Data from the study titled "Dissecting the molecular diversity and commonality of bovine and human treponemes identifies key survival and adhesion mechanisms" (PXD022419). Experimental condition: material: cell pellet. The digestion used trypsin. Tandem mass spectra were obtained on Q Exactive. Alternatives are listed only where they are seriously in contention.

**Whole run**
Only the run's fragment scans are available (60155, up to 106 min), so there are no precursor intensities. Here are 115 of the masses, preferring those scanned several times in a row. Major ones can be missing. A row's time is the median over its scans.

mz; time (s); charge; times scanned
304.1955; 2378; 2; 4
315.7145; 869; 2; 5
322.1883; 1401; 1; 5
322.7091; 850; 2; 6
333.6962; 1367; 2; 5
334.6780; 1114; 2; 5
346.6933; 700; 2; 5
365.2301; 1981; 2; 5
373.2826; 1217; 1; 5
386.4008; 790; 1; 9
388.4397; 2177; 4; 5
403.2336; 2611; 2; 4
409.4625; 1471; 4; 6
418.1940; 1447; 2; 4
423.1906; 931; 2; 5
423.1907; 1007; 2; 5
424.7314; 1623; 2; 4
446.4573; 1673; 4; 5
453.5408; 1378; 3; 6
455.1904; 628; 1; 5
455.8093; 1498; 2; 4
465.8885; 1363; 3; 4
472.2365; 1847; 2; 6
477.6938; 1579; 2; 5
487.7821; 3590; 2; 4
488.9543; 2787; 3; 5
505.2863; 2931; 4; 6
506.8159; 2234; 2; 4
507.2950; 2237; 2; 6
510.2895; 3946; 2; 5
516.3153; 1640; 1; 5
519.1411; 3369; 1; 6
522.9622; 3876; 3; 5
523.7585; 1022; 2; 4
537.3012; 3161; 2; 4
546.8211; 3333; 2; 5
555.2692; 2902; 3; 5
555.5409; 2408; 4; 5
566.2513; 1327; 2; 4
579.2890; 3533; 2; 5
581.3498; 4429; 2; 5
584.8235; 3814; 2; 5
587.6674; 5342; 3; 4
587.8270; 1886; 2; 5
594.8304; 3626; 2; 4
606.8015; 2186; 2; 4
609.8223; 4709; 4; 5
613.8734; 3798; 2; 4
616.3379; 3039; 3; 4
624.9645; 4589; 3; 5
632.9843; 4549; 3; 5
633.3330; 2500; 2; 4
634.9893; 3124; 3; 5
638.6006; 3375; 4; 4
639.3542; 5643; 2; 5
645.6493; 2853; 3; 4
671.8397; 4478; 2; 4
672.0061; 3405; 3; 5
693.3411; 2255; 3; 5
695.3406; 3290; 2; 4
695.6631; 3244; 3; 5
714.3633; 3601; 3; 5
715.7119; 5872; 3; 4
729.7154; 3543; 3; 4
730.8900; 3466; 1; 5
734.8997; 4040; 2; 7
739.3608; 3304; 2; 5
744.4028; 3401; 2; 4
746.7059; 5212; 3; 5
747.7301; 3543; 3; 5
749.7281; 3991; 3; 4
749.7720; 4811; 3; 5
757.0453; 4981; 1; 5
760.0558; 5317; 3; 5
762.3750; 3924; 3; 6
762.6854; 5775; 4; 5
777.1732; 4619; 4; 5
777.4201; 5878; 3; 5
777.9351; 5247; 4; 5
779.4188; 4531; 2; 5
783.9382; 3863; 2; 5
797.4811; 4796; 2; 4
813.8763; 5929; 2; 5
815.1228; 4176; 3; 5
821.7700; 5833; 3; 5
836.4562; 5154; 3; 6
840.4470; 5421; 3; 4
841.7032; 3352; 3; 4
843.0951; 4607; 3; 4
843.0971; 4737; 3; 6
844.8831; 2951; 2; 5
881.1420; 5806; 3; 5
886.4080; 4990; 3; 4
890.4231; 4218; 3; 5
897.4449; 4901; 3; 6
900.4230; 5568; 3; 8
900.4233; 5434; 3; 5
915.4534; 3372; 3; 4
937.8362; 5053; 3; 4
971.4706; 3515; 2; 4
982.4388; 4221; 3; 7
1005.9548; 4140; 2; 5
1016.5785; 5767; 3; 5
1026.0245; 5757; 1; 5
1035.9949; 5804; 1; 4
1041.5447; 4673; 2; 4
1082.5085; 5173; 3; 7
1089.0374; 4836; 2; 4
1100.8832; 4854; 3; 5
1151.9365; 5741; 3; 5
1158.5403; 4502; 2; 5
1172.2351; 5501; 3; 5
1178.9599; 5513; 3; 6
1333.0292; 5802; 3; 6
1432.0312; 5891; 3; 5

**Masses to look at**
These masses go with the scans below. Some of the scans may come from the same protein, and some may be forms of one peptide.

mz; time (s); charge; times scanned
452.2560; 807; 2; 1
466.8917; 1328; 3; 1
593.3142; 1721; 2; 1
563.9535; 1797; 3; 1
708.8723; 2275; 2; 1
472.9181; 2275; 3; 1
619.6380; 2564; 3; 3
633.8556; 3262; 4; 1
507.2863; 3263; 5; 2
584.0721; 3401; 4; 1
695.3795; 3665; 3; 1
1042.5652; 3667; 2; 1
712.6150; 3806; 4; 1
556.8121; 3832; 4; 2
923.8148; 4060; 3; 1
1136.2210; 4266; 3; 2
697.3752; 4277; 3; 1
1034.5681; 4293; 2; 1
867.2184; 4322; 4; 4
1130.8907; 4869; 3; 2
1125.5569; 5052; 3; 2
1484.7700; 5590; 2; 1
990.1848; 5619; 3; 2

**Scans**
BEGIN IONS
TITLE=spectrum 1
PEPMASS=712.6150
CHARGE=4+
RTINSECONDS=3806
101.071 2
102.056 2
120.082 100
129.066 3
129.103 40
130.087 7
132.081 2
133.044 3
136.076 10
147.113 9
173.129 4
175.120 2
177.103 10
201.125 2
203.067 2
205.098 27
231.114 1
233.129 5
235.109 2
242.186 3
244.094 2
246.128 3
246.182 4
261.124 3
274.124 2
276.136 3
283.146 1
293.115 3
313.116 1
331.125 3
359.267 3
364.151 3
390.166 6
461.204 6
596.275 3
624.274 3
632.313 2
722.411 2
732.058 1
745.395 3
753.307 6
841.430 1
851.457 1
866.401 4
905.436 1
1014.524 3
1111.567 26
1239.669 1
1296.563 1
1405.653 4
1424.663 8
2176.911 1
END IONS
Explained peaks:
ion	m/z
y1	147.11
y2	246.18
y3	359.27
y6	722.41
y7	851.46
y8	1014.52
y9	1111.57
y10	1239.67
b2	205.10
b3	276.14
y1-H2O	129.10
y1-NH3	130.09
a2	177.10
int. GA-CO	101.07
int. GA	129.07
int. SI-CO	173.13
int. SI	201.13
int. DS	203.07
int. PY-CO	233.13
int. AY	235.11
int. IK	242.19
int. GAD	244.09
int. IC(+57.02)-CO	246.13
int. PY	261.12
int. IC(+57.02)	274.12
int. YE	293.12
int. GADS	331.13
int. YEA	364.15
int. PYE	390.17
int. PYEA	461.20
int. PYEAYE	753.31
E immonium	102.06
F immonium	120.08
C(cam) immonium	133.04
Y immonium	136.08
Proposed peptides:
1. FGADSIC(+57.02)IKDM(+15.99)AGLLKPYEAYELVK, good, 90%
Protein: Oxaloacetate decarboxylase alpha chain (oadA, A0A0B7GW12, Treponema phagedenis)

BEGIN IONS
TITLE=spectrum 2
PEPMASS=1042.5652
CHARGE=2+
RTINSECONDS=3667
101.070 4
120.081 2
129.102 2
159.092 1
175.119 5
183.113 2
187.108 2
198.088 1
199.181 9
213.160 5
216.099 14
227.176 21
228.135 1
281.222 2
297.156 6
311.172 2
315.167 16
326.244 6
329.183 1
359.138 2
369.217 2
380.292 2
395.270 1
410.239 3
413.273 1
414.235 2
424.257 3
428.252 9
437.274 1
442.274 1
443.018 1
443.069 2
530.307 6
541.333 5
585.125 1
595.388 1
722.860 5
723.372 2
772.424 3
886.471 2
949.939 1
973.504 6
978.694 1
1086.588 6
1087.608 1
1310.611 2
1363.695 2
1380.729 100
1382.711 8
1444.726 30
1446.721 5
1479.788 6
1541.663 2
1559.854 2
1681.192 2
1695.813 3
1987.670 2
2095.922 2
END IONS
Explained peaks:
ion	m/z
y1	175.12
y4	530.31
y6	772.42
y7	886.47
y8	973.50
y9	1086.59
y13	1444.73
y13^2	722.86
b2	227.18
b3	326.24
b4	413.27
b5	541.33
y13-CH4SO	1380.73
y14-CH4SO	1479.79
b4-H2O	395.27
a2	199.18
int. VSQ-H2O	297.16
int. VPGG	311.17
int. VSQ	315.17
int. PGGM(+15.99)	359.14
int. VSQV	414.24
int. LVSQ	428.25
Q immonium	101.07
Proposed peptides:
1. ILVSQVPGGM(+15.99)LSNLENQLR, firm, 99%
Protein: Oxaloacetate decarboxylase alpha chain (oadA, A0A0B7GW12, Treponema phagedenis)

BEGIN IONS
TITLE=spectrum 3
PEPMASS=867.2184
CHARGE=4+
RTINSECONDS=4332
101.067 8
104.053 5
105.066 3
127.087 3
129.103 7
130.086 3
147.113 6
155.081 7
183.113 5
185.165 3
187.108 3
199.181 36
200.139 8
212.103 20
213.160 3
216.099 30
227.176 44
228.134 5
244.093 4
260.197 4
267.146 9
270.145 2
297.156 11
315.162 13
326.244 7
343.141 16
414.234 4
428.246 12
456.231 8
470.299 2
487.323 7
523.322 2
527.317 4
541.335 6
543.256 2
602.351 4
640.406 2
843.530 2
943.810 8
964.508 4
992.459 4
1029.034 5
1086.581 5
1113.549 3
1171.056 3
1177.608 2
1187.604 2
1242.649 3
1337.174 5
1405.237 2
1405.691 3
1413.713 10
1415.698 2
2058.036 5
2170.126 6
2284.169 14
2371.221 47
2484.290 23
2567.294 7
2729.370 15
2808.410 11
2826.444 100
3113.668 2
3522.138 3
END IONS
Relative to scan 2, the neutral mass is about 1381.73 Da heavier. Shared peaks include that scan's b2, b3 and b5. Shifted by that mass, divided by the ion's charge: scan 2's y13 to 2826.44 (y26 here), y13^2 to 1413.71 (y26^2 here).
Explained peaks:
ion	m/z
y1	147.11
y2	260.20
y4	487.32
y5	602.35
y7	843.53
y17^2	964.51
y18^2	1029.03
y19	2170.13
y20	2284.17
y21	2371.22
y22	2484.29
y22^2	1242.65
y25	2729.37
y26	2826.44
y26^2	1413.71
b2	227.18
b3	326.24
b5	541.34
b6	640.41
y1-H2O	129.10
y1-NH3	130.09
y4-NH3	470.30
y21-NH3^2	1177.61
y26-H2O	2808.41
b5-H2O	523.32
a2	199.18
int. PG-CO	127.09
int. PG	155.08
int. LV-CO	185.17
int. VS	187.11
int. QV-CO	200.14
int. PGG	212.10
int. LV	213.16
int. SQ	216.10
int. QV	228.13
int. EN	244.09
int. PGGM	343.14
int. VSQV	414.23
int. PGGML	456.23
int. PGGMLS	543.26
M immonium	104.05
Proposed peptides:
1. ILVSQVPGGMLSNLENQLRDQGASDKIDQVLK, firm, 99%
Protein: Oxaloacetate decarboxylase alpha chain (oadA, A0A0B7GW12, Treponema phagedenis)

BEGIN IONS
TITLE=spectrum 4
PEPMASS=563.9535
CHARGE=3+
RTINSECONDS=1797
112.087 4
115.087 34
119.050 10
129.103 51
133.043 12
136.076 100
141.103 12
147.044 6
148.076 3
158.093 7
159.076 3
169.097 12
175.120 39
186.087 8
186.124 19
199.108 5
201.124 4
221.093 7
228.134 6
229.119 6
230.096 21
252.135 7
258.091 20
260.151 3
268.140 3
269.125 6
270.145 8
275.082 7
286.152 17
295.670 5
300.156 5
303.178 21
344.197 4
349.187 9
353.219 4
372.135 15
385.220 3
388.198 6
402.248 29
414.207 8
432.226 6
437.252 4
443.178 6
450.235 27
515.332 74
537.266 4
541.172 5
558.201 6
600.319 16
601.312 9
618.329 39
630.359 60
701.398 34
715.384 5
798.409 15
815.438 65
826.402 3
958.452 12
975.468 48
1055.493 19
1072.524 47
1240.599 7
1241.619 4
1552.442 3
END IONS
Explained peaks:
ion	m/z
y1	175.12
y2	303.18
y3	402.25
y4	515.33
y5	630.36
y6	701.40
y7	815.44
y8	975.47
y9	1072.52
y11	1240.60
b2	221.09
b3	349.19
b4	450.24
b6	618.33
b7	715.38
y1-NH3	158.09
y2-NH3	286.15
y3-NH3	385.22
y7-NH3	798.41
y8-NH3	958.45
y9-NH3	1055.49
b4-H2O	432.23
b6-H2O	600.32
int. PA-CO	141.10
int. PA	169.10
int. NA	186.09
int. GK	186.12
int. TP	199.11
int. DL-CO	201.12
int. VQ	228.13
int. DL	229.12
int. PC(+57.02)-CO	230.10
int. TPA-H2O	252.14
int. PC(+57.02)	258.09
int. TPA	270.15
int. C(+57.02)N	275.08
int. ADL	300.16
int. PC(+57.02)N	372.14
int. PC(+57.02)NAD	558.20
R-NH3 immonium	112.09
C(cam) immonium	133.04
Y immonium	136.08
Proposed peptides:
1. YGKTPAPC(+57.02)NADLVQR, firm, 99%
Protein: Oxaloacetate decarboxylase alpha chain (oadA, A0A0B7GW12, Treponema phagedenis)

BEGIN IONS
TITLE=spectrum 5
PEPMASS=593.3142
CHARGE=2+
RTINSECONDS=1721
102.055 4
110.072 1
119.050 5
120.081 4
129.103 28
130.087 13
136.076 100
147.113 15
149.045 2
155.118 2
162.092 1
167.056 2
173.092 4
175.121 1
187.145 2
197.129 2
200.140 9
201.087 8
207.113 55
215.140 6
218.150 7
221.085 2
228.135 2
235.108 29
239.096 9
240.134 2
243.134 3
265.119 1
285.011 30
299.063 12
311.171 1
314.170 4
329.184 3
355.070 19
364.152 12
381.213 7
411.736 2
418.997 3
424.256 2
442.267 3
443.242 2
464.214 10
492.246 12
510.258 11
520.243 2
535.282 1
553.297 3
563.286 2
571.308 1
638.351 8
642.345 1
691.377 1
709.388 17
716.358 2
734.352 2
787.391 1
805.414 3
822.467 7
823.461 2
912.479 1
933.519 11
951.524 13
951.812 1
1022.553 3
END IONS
Explained peaks:
ion	m/z
y1	147.11
y2	218.15
y3	381.21
y4	510.26
y5	638.35
y6	709.39
y7	822.47
y7^2	411.74
y8	951.52
y9	1022.55
b2	235.11
b3	364.15
b7	805.41
y1-H2O	129.10
y1-NH3	130.09
y2-H2O	200.14
y4-H2O	492.25
y6-H2O	691.38
b7-H2O	787.39
a2	207.11
int. AE-CO	173.09
int. AE	201.09
int. EL-CO	215.14
int. EL	243.13
int. AKE-H2O	311.17
int. AEL	314.17
int. AKE	329.18
int. ELAK	442.27
E immonium	102.06
Y immonium	136.08
Proposed peptides:
1. YAELAKEYAK, firm, 99%
Protein: Oxaloacetate decarboxylase alpha chain (oadA, A0A0B7GW12, Treponema phagedenis)

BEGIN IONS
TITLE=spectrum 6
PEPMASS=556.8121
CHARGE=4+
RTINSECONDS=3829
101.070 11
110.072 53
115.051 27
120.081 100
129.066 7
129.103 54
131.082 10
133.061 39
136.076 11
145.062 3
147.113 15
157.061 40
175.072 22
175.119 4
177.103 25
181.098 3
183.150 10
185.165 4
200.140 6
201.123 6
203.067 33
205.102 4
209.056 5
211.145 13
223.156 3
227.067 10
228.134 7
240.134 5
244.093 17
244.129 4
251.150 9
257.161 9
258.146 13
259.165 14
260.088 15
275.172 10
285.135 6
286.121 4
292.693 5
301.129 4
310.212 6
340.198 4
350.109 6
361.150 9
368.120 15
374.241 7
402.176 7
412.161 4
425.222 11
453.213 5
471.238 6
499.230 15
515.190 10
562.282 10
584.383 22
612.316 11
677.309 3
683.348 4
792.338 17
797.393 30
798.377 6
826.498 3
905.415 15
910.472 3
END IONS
Explained peaks:
ion	m/z
y1	147.11
y2	275.17
y3	374.24
y5	584.38
y5^2	292.69
y7	826.50
b2	244.09
y1-H2O	129.10
y2-H2O	257.16
y2-NH3	258.15
b2-NH3	227.07
Q immonium	101.07
Proposed peptides:
1. DQGASDKIDQVLKEIPLVQK, good, 90%
Protein: Oxaloacetate decarboxylase alpha chain (oadA, A0A0B7GW12, Treponema phagedenis)
Probable second peptide in the scan: SDGFPTYHLANIIDDHFMK/4 at m/z 556.02, with b2 203.07, b3 260.09, y3 425.22, y4 562.28, y5 677.31, y6 792.34, y7 905.42

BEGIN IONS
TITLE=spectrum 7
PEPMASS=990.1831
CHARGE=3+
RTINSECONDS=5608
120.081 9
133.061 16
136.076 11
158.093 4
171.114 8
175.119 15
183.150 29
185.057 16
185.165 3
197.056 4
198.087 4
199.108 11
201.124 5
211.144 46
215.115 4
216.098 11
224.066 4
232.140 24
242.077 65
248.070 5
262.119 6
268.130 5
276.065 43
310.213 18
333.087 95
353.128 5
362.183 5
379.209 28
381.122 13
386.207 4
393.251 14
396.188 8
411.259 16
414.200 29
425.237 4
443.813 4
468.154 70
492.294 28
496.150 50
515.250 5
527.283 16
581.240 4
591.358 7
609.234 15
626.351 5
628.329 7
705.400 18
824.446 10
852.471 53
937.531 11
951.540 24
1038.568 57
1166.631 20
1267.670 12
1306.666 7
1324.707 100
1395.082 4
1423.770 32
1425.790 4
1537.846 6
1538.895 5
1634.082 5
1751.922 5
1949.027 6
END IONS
Explained peaks:
ion	m/z
y1	175.12
y2	232.14
y3	379.21
y4	492.29
y5	591.36
y6	705.40
y7	852.47
y8	951.54
y9	1038.57
y10	1166.63
y11	1267.67
y12	1324.71
y13	1423.77
y16	1751.92
b2	276.07
b3	333.09
b4	496.15
b5	609.23
y1-NH3	158.09
y2-NH3	215.12
y3-NH3	362.18
y15-NH3^2	824.45
a2	248.07
a4	468.15
a5	581.24
int. TP-CO	171.11
int. IP-CO	183.15
int. SQ-H2O	198.09
int. TP	199.11
int. VT	201.12
int. IP	211.14
int. SQ	216.10
int. FN	262.12
int. PLV	310.21
int. C(+57.02)GY	381.12
int. PLVT	411.26
int. PTSQ	414.20
int. PTSQI	527.28
int. PTSQIV	626.35
F immonium	120.08
Y immonium	136.08
Proposed peptides:
1. DC(+57.02)GYIPLVTPTSQIVGTQSVFNVLFGR, firm, 99%
Protein: Oxaloacetate decarboxylase alpha chain (oadA, A0A0B7GW12, Treponema phagedenis)

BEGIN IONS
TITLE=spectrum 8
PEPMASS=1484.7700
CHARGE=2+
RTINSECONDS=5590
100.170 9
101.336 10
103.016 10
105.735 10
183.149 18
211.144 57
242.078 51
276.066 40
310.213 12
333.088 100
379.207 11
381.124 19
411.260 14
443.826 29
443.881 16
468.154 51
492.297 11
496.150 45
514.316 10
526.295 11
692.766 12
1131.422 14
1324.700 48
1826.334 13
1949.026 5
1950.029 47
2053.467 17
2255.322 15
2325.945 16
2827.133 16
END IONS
Same neutral mass as scan 7, at another charge and at about the same time. Recurring here: scan 7's b2, b3, b4, y3, y4 and y12.
Explained peaks:
ion	m/z
y3	379.21
y4	492.30
y12	1324.70
y18	1950.03
b2	276.07
b3	333.09
b4	496.15
a4	468.15
int. IP-CO	183.15
int. IP	211.14
int. PLV	310.21
int. C(+57.02)GY	381.12
int. PLVT	411.26
Proposed peptides:
1. DC(+57.02)GYIPLVTPTSQIVGTQSVFNVLFGR, good, 90%
Protein: Oxaloacetate decarboxylase alpha chain (oadA, A0A0B7GW12, Treponema phagedenis)

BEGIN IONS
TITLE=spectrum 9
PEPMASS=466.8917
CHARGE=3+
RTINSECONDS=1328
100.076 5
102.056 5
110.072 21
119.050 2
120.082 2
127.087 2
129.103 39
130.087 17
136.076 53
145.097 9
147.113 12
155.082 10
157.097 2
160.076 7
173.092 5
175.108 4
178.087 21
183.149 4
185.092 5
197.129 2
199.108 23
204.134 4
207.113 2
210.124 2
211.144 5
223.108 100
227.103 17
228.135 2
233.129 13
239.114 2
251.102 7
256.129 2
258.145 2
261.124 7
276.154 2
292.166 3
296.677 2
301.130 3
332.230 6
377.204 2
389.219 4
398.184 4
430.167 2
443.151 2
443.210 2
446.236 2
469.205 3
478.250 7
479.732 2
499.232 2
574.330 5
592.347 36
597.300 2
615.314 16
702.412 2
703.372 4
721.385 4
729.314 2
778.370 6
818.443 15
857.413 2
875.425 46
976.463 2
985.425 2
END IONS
Explained peaks:
ion	m/z
y1	147.11
y2	276.15
y3	377.20
y4	478.25
y5	615.31
y6	778.37
y7	875.43
y8	976.46
b2	251.10
y1-H2O	129.10
y1-NH3	130.09
y2-H2O	258.15
y5-H2O	597.30
y7-H2O	857.41
y8-H2O^2	479.73
a2	223.11
int. AT-CO	145.10
int. AT-H2O	155.08
int. AT	173.09
int. TP	199.11
int. PY-CO	233.13
int. HT	239.11
int. PY	261.12
int. YH	301.13
int. PYH	398.18
int. HTTE	469.21
int. TPYH	499.23
E immonium	102.06
H immonium	110.07
Y immonium	136.08
Proposed peptides:
1. SYATTPYHTTEK, firm, 99%
Protein: Oxaloacetate decarboxylase alpha chain (oadA, A0A0B7GW12, Treponema phagedenis)

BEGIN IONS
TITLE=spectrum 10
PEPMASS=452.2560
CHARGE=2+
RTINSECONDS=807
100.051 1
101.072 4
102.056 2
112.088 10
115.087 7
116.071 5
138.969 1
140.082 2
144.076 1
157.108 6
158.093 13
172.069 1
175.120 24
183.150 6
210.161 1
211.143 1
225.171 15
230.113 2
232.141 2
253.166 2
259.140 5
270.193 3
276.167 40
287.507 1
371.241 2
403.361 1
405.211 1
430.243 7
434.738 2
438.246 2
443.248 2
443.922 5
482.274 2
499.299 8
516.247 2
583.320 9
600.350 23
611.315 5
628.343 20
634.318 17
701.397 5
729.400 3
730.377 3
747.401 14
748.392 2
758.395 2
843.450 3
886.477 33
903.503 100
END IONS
Explained peaks:
ion	m/z
y1	175.12
y2	276.17
y3	405.21
y5	634.32
y6	747.40
b2	270.19
b3	371.24
b4	499.30
b5	628.34
y1-H2O	157.11
y1-NH3	158.09
y2-NH3	259.14
y4-NH3	516.25
y6-NH3	730.38
b2-NH3	253.17
b4-NH3	482.27
b5-NH3	611.32
a5	600.35
p-H2O^2	443.25
p	903.50
Q immonium	101.07
E immonium	102.06
R-NH3 immonium	112.09
Proposed peptides:
1. RLTQETR, firm, 99%
Protein: Oxaloacetate decarboxylase alpha chain (oadA, A0A0B7GW12, Treponema phagedenis)

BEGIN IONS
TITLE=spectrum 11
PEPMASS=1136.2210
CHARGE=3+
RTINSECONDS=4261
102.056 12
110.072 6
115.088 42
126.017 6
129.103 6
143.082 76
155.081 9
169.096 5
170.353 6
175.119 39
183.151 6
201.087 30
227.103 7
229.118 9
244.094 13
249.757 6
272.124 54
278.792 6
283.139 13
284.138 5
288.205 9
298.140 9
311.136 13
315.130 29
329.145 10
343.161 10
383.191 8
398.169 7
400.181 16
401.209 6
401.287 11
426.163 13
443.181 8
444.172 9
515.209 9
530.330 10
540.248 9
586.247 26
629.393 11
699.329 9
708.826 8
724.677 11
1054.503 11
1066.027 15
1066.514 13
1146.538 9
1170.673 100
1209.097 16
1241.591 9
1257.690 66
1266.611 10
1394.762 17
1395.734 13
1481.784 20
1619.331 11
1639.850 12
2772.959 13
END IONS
Explained peaks:
ion	m/z
y1	175.12
y2	288.21
y3	401.29
y4	530.33
y5	629.39
y10	1170.67
y12	1394.76
y13	1481.78
y19^2	1054.50
b2	143.08
b3	272.12
b4	343.16
b5	400.18
b7	586.25
b8	699.33
a2	115.09
int. AE	201.09
int. DI	229.12
int. GAD	244.09
int. AGAD	315.13
int. AEAG	329.15
E immonium	102.06
H immonium	110.07
Proposed peptides:
1. AAEAGADILDTAISSM(+15.99)SM(+15.99)GTSHSPTETIVEILR, firm, 99%
Protein: Oxaloacetate decarboxylase alpha chain (oadA, A0A0B7GW12, Treponema phagedenis)

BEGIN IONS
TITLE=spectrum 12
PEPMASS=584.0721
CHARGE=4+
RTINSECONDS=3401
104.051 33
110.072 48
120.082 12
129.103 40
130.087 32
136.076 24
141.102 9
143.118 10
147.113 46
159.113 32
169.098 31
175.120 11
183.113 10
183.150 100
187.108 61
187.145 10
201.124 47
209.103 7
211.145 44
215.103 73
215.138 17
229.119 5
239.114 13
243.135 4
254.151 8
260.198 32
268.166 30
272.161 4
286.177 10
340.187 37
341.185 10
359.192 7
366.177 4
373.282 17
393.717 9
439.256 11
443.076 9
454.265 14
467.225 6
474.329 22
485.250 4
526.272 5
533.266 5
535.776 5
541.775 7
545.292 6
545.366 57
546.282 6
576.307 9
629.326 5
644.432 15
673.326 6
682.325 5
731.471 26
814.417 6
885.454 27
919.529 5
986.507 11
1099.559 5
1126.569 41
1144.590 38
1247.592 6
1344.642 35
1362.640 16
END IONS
Explained peaks:
ion	m/z
y1	147.11
y2	260.20
y3	373.28
y3^2	187.15
y4	474.33
y5	545.37
y6	644.43
y7	731.47
y9	919.53
b2	215.10
y1-H2O	129.10
y1-NH3	130.09
a2	187.11
int. VAT-H2O	254.15
int. ATL-H2O	268.17
int. VAT	272.16
int. ATL	286.18
int. PIE	340.19
int. SVAT	359.19
int. EVH	366.18
int. DLPI	439.26
int. EVHT	467.23
M immonium	104.05
H immonium	110.07
Proposed peptides:
1. VDLPIEVHTHATTGMSVATLIK, good, 90%
Protein: Oxaloacetate decarboxylase alpha chain (oadA, A0A0B7GW12, Treponema phagedenis)

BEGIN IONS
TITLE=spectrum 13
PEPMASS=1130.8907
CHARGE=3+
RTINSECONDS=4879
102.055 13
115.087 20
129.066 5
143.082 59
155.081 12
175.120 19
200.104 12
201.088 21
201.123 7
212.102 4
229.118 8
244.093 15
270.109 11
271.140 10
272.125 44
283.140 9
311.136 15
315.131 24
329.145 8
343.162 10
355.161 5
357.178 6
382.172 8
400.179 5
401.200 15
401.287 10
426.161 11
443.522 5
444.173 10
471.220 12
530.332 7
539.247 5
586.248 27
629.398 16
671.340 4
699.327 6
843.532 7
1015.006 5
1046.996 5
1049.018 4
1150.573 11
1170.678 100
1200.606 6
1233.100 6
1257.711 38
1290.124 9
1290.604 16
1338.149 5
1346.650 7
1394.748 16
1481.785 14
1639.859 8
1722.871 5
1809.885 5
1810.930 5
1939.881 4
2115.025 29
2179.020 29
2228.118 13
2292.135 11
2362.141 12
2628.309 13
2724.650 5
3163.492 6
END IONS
Relative to scan 11, the neutral mass is about 15.99 Da lighter. The peaks in common include scan 11's b8, y1, y3, y4, y5, y10, y12 and y13.
Explained peaks:
ion	m/z
y1	175.12
y3	401.29
y4	530.33
y5	629.40
y7	843.53
y10	1170.68
y11	1257.71
y12	1394.75
y13	1481.79
y15	1639.86
y20	2179.02
y21	2292.14
y24^2	1290.12
y25^2	1346.65
b2	143.08
b3	272.13
b4	343.16
b5	400.18
b6	471.22
b7	586.25
b8	699.33
y21-CH4SO	2228.12
y25-CH4SO	2628.31
y25-NH3^2	1338.15
b5-H2O	382.17
a2	115.09
a8	671.34
int. AG	129.07
int. AGA	200.10
int. AE	201.09
int. IS	201.12
int. DI	229.12
int. GAD	244.09
int. AGAD	315.13
int. AEAG	329.15
int. GADI	357.18
E immonium	102.06
Proposed peptides:
1. AAEAGADILDTAISSMSM(+15.99)GTSHSPTETIVEILR, tentative, 55%
2. AAEAGADILDTAISSM(+15.99)SMGTSHSPTETIVEILR, tentative, 45%
Protein: Oxaloacetate decarboxylase alpha chain (oadA, A0A0B7GW12, Treponema phagedenis)

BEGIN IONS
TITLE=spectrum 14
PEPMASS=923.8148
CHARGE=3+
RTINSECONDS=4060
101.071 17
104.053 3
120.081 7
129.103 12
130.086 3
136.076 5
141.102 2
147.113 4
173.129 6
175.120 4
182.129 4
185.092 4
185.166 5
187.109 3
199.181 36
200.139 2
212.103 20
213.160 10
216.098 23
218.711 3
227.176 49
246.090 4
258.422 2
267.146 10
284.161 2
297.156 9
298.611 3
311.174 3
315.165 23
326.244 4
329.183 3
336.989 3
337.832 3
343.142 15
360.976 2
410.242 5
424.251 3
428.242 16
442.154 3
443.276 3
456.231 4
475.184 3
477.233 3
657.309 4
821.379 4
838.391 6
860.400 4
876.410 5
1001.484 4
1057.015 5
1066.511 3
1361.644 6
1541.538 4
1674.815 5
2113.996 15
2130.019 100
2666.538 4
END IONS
Relative to scan 3, this peptide measures about 696.42 Da lighter. Shared peaks include that scan's b2, b3 and y1. Moved by the same mass: scan 3's y21 to 1674.82 (y15 here), y26 to 2130.02 (y20 here).
Explained peaks:
ion	m/z
y1	147.11
y5	477.23
y8	876.41
y15	1674.82
y20	2130.02
b2	227.18
b3	326.24
y1-H2O	129.10
y1-NH3	130.09
y20-NH3^2	1057.02
a2	199.18
int. LV-CO	185.17
int. VS	187.11
int. PGG	212.10
int. LV	213.16
int. SQ	216.10
int. GGM	246.09
int. VSQ-H2O	297.16
int. VPGG	311.17
int. VSQ	315.17
int. PGGM	343.14
int. PGGML	456.23
Q immonium	101.07
M immonium	104.05
Proposed peptides:
1. ILVSQVPGGMLSNLENQLRDQGASDK, good, 90%
Protein: Oxaloacetate decarboxylase alpha chain (oadA, A0A0B7GW12, Treponema phagedenis)

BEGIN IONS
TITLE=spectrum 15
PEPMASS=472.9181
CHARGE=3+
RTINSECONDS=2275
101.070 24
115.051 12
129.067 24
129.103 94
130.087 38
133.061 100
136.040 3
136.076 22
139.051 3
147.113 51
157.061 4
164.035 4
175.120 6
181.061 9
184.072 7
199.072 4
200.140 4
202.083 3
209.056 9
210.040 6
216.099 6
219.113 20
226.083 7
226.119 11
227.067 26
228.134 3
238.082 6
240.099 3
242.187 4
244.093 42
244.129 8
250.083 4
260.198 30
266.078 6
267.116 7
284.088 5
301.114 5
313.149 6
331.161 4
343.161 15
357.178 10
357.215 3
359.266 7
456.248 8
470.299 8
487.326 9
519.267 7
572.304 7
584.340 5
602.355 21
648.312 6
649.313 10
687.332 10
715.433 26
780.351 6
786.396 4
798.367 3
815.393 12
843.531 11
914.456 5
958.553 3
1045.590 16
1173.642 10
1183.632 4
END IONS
Compared with scan 3, this peptide measures about 2049.11 Da lighter. The peaks in common include scan 3's y1, y2, y4, y5 and y7.
Explained peaks:
ion	m/z
y1	147.11
y2	260.20
y3	359.27
y4	487.33
y5	602.36
y6	715.43
y7	843.53
y8	958.55
y9	1045.59
y11	1173.64
b2	244.09
b3	301.11
b8	815.39
y1-H2O	129.10
y1-NH3	130.09
y2-H2O	242.19
y4-NH3	470.30
y5-H2O	584.34
b2-H2O	226.08
b2-NH3	227.07
b3-NH3	284.09
b8-NH3	798.37
a2	216.10
int. SDK-H2O	313.15
int. SDK	331.16
int. DQV	343.16
int. IDQ	357.18
int. DKI	357.22
int. IDQV	456.25
Q immonium	101.07
Proposed peptides:
1. DQGASDKIDQVLK, firm, 98%
Protein: Oxaloacetate decarboxylase alpha chain (oadA, A0A0B7GW12, Treponema phagedenis)

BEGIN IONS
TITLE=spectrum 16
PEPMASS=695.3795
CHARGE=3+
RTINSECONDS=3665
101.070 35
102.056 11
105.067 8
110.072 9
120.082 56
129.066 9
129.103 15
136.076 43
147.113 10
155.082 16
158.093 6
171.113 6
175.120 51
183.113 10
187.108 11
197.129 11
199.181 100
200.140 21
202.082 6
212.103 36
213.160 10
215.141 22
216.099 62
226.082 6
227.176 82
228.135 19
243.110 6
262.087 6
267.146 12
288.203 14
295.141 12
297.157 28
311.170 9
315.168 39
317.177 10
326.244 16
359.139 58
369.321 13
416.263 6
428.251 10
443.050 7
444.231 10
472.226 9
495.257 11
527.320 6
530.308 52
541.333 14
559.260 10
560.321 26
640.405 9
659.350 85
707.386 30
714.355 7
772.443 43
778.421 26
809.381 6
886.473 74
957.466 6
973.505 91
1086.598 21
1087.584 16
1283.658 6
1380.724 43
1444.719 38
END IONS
Same neutral mass as scan 2, at another charge and at about the same time. Shared peaks include scan 2's b5, y1, y4, y6, y7, y8, y9 and y13.
Explained peaks:
ion	m/z
y1	175.12
y2	288.20
y3	416.26
y4	530.31
y5	659.35
y6	772.44
y7	886.47
y8	973.51
y9	1086.60
y13	1444.72
b2	227.18
b3	326.24
b5	541.33
b6	640.41
y1-NH3	158.09
y13-CH4SO	1380.72
y13-NH3^2	714.36
a2	199.18
int. PG	155.08
int. VS	187.11
int. VP	197.13
int. QV-CO	200.14
int. SN	202.08
int. PGG	212.10
int. LV	213.16
int. SQ	216.10
int. QV	228.14
int. NQ	243.11
int. GGM(+15.99)	262.09
int. VSQ-H2O	297.16
int. VPGG	311.17
int. VSQ	315.17
int. PGGM(+15.99)	359.14
int. LVSQ	428.25
int. PGGM(+15.99)L	472.23
int. PGGM(+15.99)LS	559.26
Q immonium	101.07
E immonium	102.06
Proposed peptides:
1. ILVSQVPGGM(+15.99)LSNLENQLR, firm, 99%
Protein: Oxaloacetate decarboxylase alpha chain (oadA, A0A0B7GW12, Treponema phagedenis)

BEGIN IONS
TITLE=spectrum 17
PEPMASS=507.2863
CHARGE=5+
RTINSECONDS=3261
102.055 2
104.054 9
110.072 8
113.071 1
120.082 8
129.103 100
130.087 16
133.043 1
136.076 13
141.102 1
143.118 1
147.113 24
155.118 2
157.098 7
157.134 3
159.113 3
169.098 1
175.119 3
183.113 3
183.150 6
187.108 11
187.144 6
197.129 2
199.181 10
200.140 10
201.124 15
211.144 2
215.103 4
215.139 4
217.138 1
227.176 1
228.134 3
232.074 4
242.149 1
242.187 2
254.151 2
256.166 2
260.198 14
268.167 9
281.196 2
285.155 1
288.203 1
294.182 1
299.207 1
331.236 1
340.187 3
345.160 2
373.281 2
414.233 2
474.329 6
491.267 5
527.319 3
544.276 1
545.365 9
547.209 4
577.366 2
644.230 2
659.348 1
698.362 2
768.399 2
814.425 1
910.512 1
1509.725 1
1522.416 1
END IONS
Relative to scan 12, this peptide measures about 199.14 Da heavier. The peaks in common include that scan's y1, y2, y3, y3^2, y4 and y5. Shifted by that mass: scan 12's b2 to 414.23 (b4 here).
Explained peaks:
ion	m/z
y1	147.11
y2	260.20
y3	373.28
y3^2	187.14
y4	474.33
y5	545.37
b2	200.14
b3	299.21
b4	414.23
b5	527.32
y1-H2O	129.10
y1-NH3	130.09
y2-H2O	242.19
b2-NH3	183.11
b3-H2O	281.20
b3-H2O^2	141.10
int. PIE	340.19
E immonium	102.06
M immonium	104.05
H immonium	110.07
Proposed peptides:
1. AKVDLPIEVHTHATTGMSVATLIK, good, 90%
Protein: Oxaloacetate decarboxylase alpha chain (oadA, A0A0B7GW12, Treponema phagedenis)

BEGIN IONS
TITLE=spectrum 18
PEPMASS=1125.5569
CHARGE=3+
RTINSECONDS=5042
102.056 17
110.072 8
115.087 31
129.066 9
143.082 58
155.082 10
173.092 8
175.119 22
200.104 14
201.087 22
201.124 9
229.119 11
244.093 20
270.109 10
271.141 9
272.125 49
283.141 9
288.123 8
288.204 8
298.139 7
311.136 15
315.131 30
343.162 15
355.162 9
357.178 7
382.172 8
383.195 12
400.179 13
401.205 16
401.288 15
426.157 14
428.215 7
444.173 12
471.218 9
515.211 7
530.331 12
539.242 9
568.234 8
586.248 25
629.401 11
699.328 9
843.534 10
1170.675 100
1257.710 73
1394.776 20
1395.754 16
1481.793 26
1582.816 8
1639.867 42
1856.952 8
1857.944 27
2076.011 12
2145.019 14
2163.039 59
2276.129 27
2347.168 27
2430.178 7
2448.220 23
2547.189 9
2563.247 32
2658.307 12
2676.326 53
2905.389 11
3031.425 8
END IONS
Relative to scan 11, this peptide measures about 31.99 Da lighter. Shared peaks include scan 11's y1, y2, y3, y4, y5, y10, y12 and y13.
Explained peaks:
ion	m/z
y1	175.12
y2	288.20
y3	401.29
y4	530.33
y5	629.40
y7	843.53
y10	1170.68
y11	1257.71
y12	1394.78
y13	1481.79
y15	1639.87
y17	1857.94
y19	2076.01
y20	2163.04
y21	2276.13
y22	2347.17
y23	2448.22
y24	2563.25
y25	2676.33
b2	143.08
b3	272.13
b4	343.16
b5	400.18
b6	471.22
b7	586.25
b8	699.33
y20-H2O	2145.02
y25-H2O	2658.31
b5-H2O	382.17
b7-H2O	568.23
a2	115.09
int. AG	129.07
int. TA-H2O	155.08
int. TA	173.09
int. AGA	200.10
int. AE	201.09
int. IS	201.12
int. DI	229.12
int. GAD	244.09
int. AGAD	315.13
int. GADI	357.18
int. LDTA	401.21
E immonium	102.06
H immonium	110.07
Proposed peptides:
1. AAEAGADILDTAISSMSMGTSHSPTETIVEILR, firm, 99%
Protein: Oxaloacetate decarboxylase alpha chain (oadA, A0A0B7GW12, Treponema phagedenis)

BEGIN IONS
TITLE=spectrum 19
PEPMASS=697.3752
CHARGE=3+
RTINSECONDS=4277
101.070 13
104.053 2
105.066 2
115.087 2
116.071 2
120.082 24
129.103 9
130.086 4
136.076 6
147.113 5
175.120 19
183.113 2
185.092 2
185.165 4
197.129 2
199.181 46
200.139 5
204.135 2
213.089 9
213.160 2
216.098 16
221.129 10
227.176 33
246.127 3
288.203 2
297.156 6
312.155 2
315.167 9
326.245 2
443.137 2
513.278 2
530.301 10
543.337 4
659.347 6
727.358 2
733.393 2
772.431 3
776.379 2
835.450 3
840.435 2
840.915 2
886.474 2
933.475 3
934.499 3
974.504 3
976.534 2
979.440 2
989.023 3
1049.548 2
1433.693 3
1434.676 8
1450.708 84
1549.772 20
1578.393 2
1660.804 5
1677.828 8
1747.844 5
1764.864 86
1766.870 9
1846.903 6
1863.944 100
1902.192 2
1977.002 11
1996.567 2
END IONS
Explained peaks: no ion series assigned
Proposed peptides: unidentified

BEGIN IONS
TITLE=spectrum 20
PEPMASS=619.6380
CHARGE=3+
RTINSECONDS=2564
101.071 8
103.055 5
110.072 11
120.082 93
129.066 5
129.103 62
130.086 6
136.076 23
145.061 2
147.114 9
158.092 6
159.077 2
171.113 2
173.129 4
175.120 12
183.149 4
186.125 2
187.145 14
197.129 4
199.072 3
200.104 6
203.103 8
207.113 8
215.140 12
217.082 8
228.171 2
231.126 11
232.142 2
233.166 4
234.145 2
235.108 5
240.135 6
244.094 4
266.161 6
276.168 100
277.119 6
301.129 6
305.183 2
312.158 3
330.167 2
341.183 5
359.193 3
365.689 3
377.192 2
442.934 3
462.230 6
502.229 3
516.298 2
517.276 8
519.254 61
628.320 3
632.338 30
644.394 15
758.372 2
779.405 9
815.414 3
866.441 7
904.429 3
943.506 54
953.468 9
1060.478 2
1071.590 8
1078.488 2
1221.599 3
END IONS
Explained peaks:
ion	m/z
y1	175.12
y2	276.17
y4	462.23
y5	519.25
y6	632.34
y7	779.41
y8	866.44
y9	953.47
b2	266.16
b5	628.32
b7	904.43
b9	1078.49
y1-NH3	158.09
y5-NH3	502.23
b6-NH3	758.37
b9-H2O	1060.48
int. GA	129.07
int. LG	171.11
int. ES-H2O	199.07
int. AQ	200.10
int. YA-CO	207.11
int. ES	217.08
int. YA	235.11
int. GAD	244.09
int. FE	277.12
int. HY	301.13
Q immonium	101.07
H immonium	110.07
F immonium	120.08
Y immonium	136.08
Proposed peptides:
1. KHYAQFESSFLGADTR, firm, 99%
Protein: Oxaloacetate decarboxylase alpha chain (oadA, A0A0B7GW12, Treponema phagedenis)

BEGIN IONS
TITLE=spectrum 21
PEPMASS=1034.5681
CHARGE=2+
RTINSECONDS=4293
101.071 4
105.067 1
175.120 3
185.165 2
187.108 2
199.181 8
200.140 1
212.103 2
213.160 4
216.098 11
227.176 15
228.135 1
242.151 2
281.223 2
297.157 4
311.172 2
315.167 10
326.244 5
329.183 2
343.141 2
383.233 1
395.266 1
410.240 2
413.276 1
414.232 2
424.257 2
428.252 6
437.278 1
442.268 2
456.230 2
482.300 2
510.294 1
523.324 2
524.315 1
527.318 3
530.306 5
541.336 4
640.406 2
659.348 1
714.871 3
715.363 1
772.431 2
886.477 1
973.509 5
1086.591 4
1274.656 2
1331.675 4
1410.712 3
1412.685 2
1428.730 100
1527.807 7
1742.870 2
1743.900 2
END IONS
Against scan 2, this peptide measures about 15.99 Da lighter. Shared peaks include scan 2's b4, b5, y1, y4, y6, y7, y8 and y9. Moved by the same mass, divided by the ion's charge: scan 2's y13 to 1428.73, y13^2 to 714.87.
Explained peaks:
ion	m/z
y1	175.12
y4	530.31
y5	659.35
y6	772.43
y7	886.48
y8	973.51
y9	1086.59
y11	1274.66
y12	1331.68
y13	1428.73
y13^2	714.87
y14	1527.81
b2	227.18
b3	326.24
b4	413.28
b5	541.34
b6	640.41
y13-H2O	1410.71
b4-H2O	395.27
b5-H2O	523.32
a2	199.18
int. LV-CO	185.17
int. VS	187.11
int. QV-CO	200.14
int. PGG	212.10
int. LV	213.16
int. SQ	216.10
int. QV	228.14
int. QL	242.15
int. VSQ-H2O	297.16
int. VPGG	311.17
int. VSQ	315.17
int. PGGM	343.14
int. VSQV	414.23
int. LVSQ	428.25
int. PGGML	456.23
Q immonium	101.07
Proposed peptides:
1. ILVSQVPGGMLSNLENQLR, firm, 99%
Protein: Oxaloacetate decarboxylase alpha chain (oadA, A0A0B7GW12, Treponema phagedenis)

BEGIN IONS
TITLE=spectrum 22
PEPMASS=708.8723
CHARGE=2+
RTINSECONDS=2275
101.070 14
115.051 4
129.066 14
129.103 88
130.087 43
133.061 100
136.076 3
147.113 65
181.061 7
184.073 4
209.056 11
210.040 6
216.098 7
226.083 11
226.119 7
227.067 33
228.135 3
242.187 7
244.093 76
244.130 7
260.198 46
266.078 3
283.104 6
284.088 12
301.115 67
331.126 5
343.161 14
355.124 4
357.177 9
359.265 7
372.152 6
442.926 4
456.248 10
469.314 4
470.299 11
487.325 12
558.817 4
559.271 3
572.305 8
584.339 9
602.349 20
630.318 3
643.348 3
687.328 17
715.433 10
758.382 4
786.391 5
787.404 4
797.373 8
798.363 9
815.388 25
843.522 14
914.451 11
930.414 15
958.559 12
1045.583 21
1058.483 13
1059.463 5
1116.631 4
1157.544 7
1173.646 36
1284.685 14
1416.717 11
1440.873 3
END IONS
Same neutral mass as scan 15, at another charge and at about the same time. The peaks in common include that scan's y3, y4, y5, y6, y7, y8, y9 and y11.
Explained peaks:
ion	m/z
y1	147.11
y2	260.20
y3	359.27
y4	487.33
y5	602.35
y6	715.43
y7	843.52
y8	958.56
y9	1045.58
y10	1116.63
y10^2	558.82
y11	1173.65
b2	244.09
b3	301.12
b4	372.15
b8	815.39
b9	930.41
b10	1058.48
b11	1157.54
y1-H2O	129.10
y1-NH3	130.09
y2-H2O	242.19
y4-H2O	469.31
y4-NH3	470.30
y5-H2O	584.34
y12-NH3	1284.69
b2-H2O	226.08
b2-NH3	227.07
b3-H2O	283.10
b3-NH3	284.09
b4-NH3	355.12
b8-H2O	797.37
b8-NH3	798.36
a2	216.10
int. GA	129.07
int. QV	228.14
int. DK	244.13
int. GASD	331.13
int. DQV	343.16
int. IDQ	357.18
int. IDQV	456.25
Q immonium	101.07
Proposed peptides:
1. DQGASDKIDQVLK, firm, 99%
Protein: Oxaloacetate decarboxylase alpha chain (oadA, A0A0B7GW12, Treponema phagedenis)

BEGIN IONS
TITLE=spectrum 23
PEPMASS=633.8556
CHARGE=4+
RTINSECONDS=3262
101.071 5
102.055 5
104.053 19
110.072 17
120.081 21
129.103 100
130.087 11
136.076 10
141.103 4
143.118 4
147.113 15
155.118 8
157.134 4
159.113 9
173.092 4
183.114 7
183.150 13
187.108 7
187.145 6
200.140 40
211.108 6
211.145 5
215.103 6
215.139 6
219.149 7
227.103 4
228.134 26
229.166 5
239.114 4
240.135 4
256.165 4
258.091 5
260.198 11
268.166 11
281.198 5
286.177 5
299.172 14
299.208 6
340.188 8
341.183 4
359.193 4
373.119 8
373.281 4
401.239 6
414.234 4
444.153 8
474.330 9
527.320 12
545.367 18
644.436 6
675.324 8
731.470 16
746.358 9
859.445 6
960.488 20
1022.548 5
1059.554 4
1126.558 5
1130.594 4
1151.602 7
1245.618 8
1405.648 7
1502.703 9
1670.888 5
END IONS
Same neutral mass as scan 17, at another charge and at about the same time. Recurring here: that scan's b4, b5, y1, y2, y3, y3^2, y4 and y5.
Explained peaks:
ion	m/z
y1	147.11
y2	260.20
y3	373.28
y3^2	187.15
y4	474.33
y5	545.37
y6	644.44
y7	731.47
b2	200.14
b3	299.21
b4	414.23
b5	527.32
b16	1670.89
y1-H2O	129.10
y1-NH3	130.09
b2-NH3	183.11
b3-H2O	281.20
b3-H2O^2	141.10
int. ATL-H2O	268.17
int. ATL	286.18
int. PIE	340.19
int. SVAT	359.19
E immonium	102.06
M immonium	104.05
H immonium	110.07
Proposed peptides:
1. AKVDLPIEVHTHATTGMSVATLIK, firm, 99%
Protein: Oxaloacetate decarboxylase alpha chain (oadA, A0A0B7GW12, Treponema phagedenis)

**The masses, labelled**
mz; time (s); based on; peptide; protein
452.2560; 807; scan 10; RLTQETR; oadA
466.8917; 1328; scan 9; SYATTPYHTTEK; oadA
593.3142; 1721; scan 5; YAELAKEYAK; oadA
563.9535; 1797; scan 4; YGKTPAPC(+57.02)NADLVQR; oadA
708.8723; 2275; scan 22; DQGASDKIDQVLK; oadA
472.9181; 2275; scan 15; DQGASDKIDQVLK; oadA
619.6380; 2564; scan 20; KHYAQFESSFLGADTR; oadA
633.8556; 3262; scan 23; AKVDLPIEVHTHATTGMSVATLIK; oadA
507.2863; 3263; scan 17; AKVDLPIEVHTHATTGMSVATLIK; oadA
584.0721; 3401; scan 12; VDLPIEVHTHATTGMSVATLIK; oadA
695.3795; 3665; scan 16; ILVSQVPGGM(+15.99)LSNLENQLR; oadA
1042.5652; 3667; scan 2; ILVSQVPGGM(+15.99)LSNLENQLR; oadA
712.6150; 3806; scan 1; FGADSIC(+57.02)IKDM(+15.99)AGLLKPYEAYELVK; oadA
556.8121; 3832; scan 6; DQGASDKIDQVLKEIPLVQK; oadA
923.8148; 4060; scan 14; ILVSQVPGGMLSNLENQLRDQGASDK; oadA
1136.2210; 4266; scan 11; AAEAGADILDTAISSM(+15.99)SM(+15.99)GTSHSPTETIVEILR; oadA
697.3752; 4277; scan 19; unknown; -
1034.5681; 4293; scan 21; ILVSQVPGGMLSNLENQLR; oadA
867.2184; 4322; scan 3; ILVSQVPGGMLSNLENQLRDQGASDKIDQVLK; oadA
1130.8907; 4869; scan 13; AAEAGADILDTAISSMSM(+15.99)GTSHSPTETIVEILR (site uncertain); oadA
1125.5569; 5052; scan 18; AAEAGADILDTAISSMSMGTSHSPTETIVEILR; oadA
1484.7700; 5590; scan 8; DC(+57.02)GYIPLVTPTSQIVGTQSVFNVLFGR; oadA
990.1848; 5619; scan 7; DC(+57.02)GYIPLVTPTSQIVGTQSVFNVLFGR; oadA

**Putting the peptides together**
- Scans 1, 2, 3, 4, 5, 6, 7, 8, 9, 10, 11, 12, 13, 14, 15, 16, 17, 18, 20, 21, 22 and 23: 15 peptides of Oxaloacetate decarboxylase alpha chain (oadA, A0A0B7GW12, Treponema phagedenis). These scans cover residues 144-190, 194-250, 275-356, 359-365 and 372-386 of its 599 residues.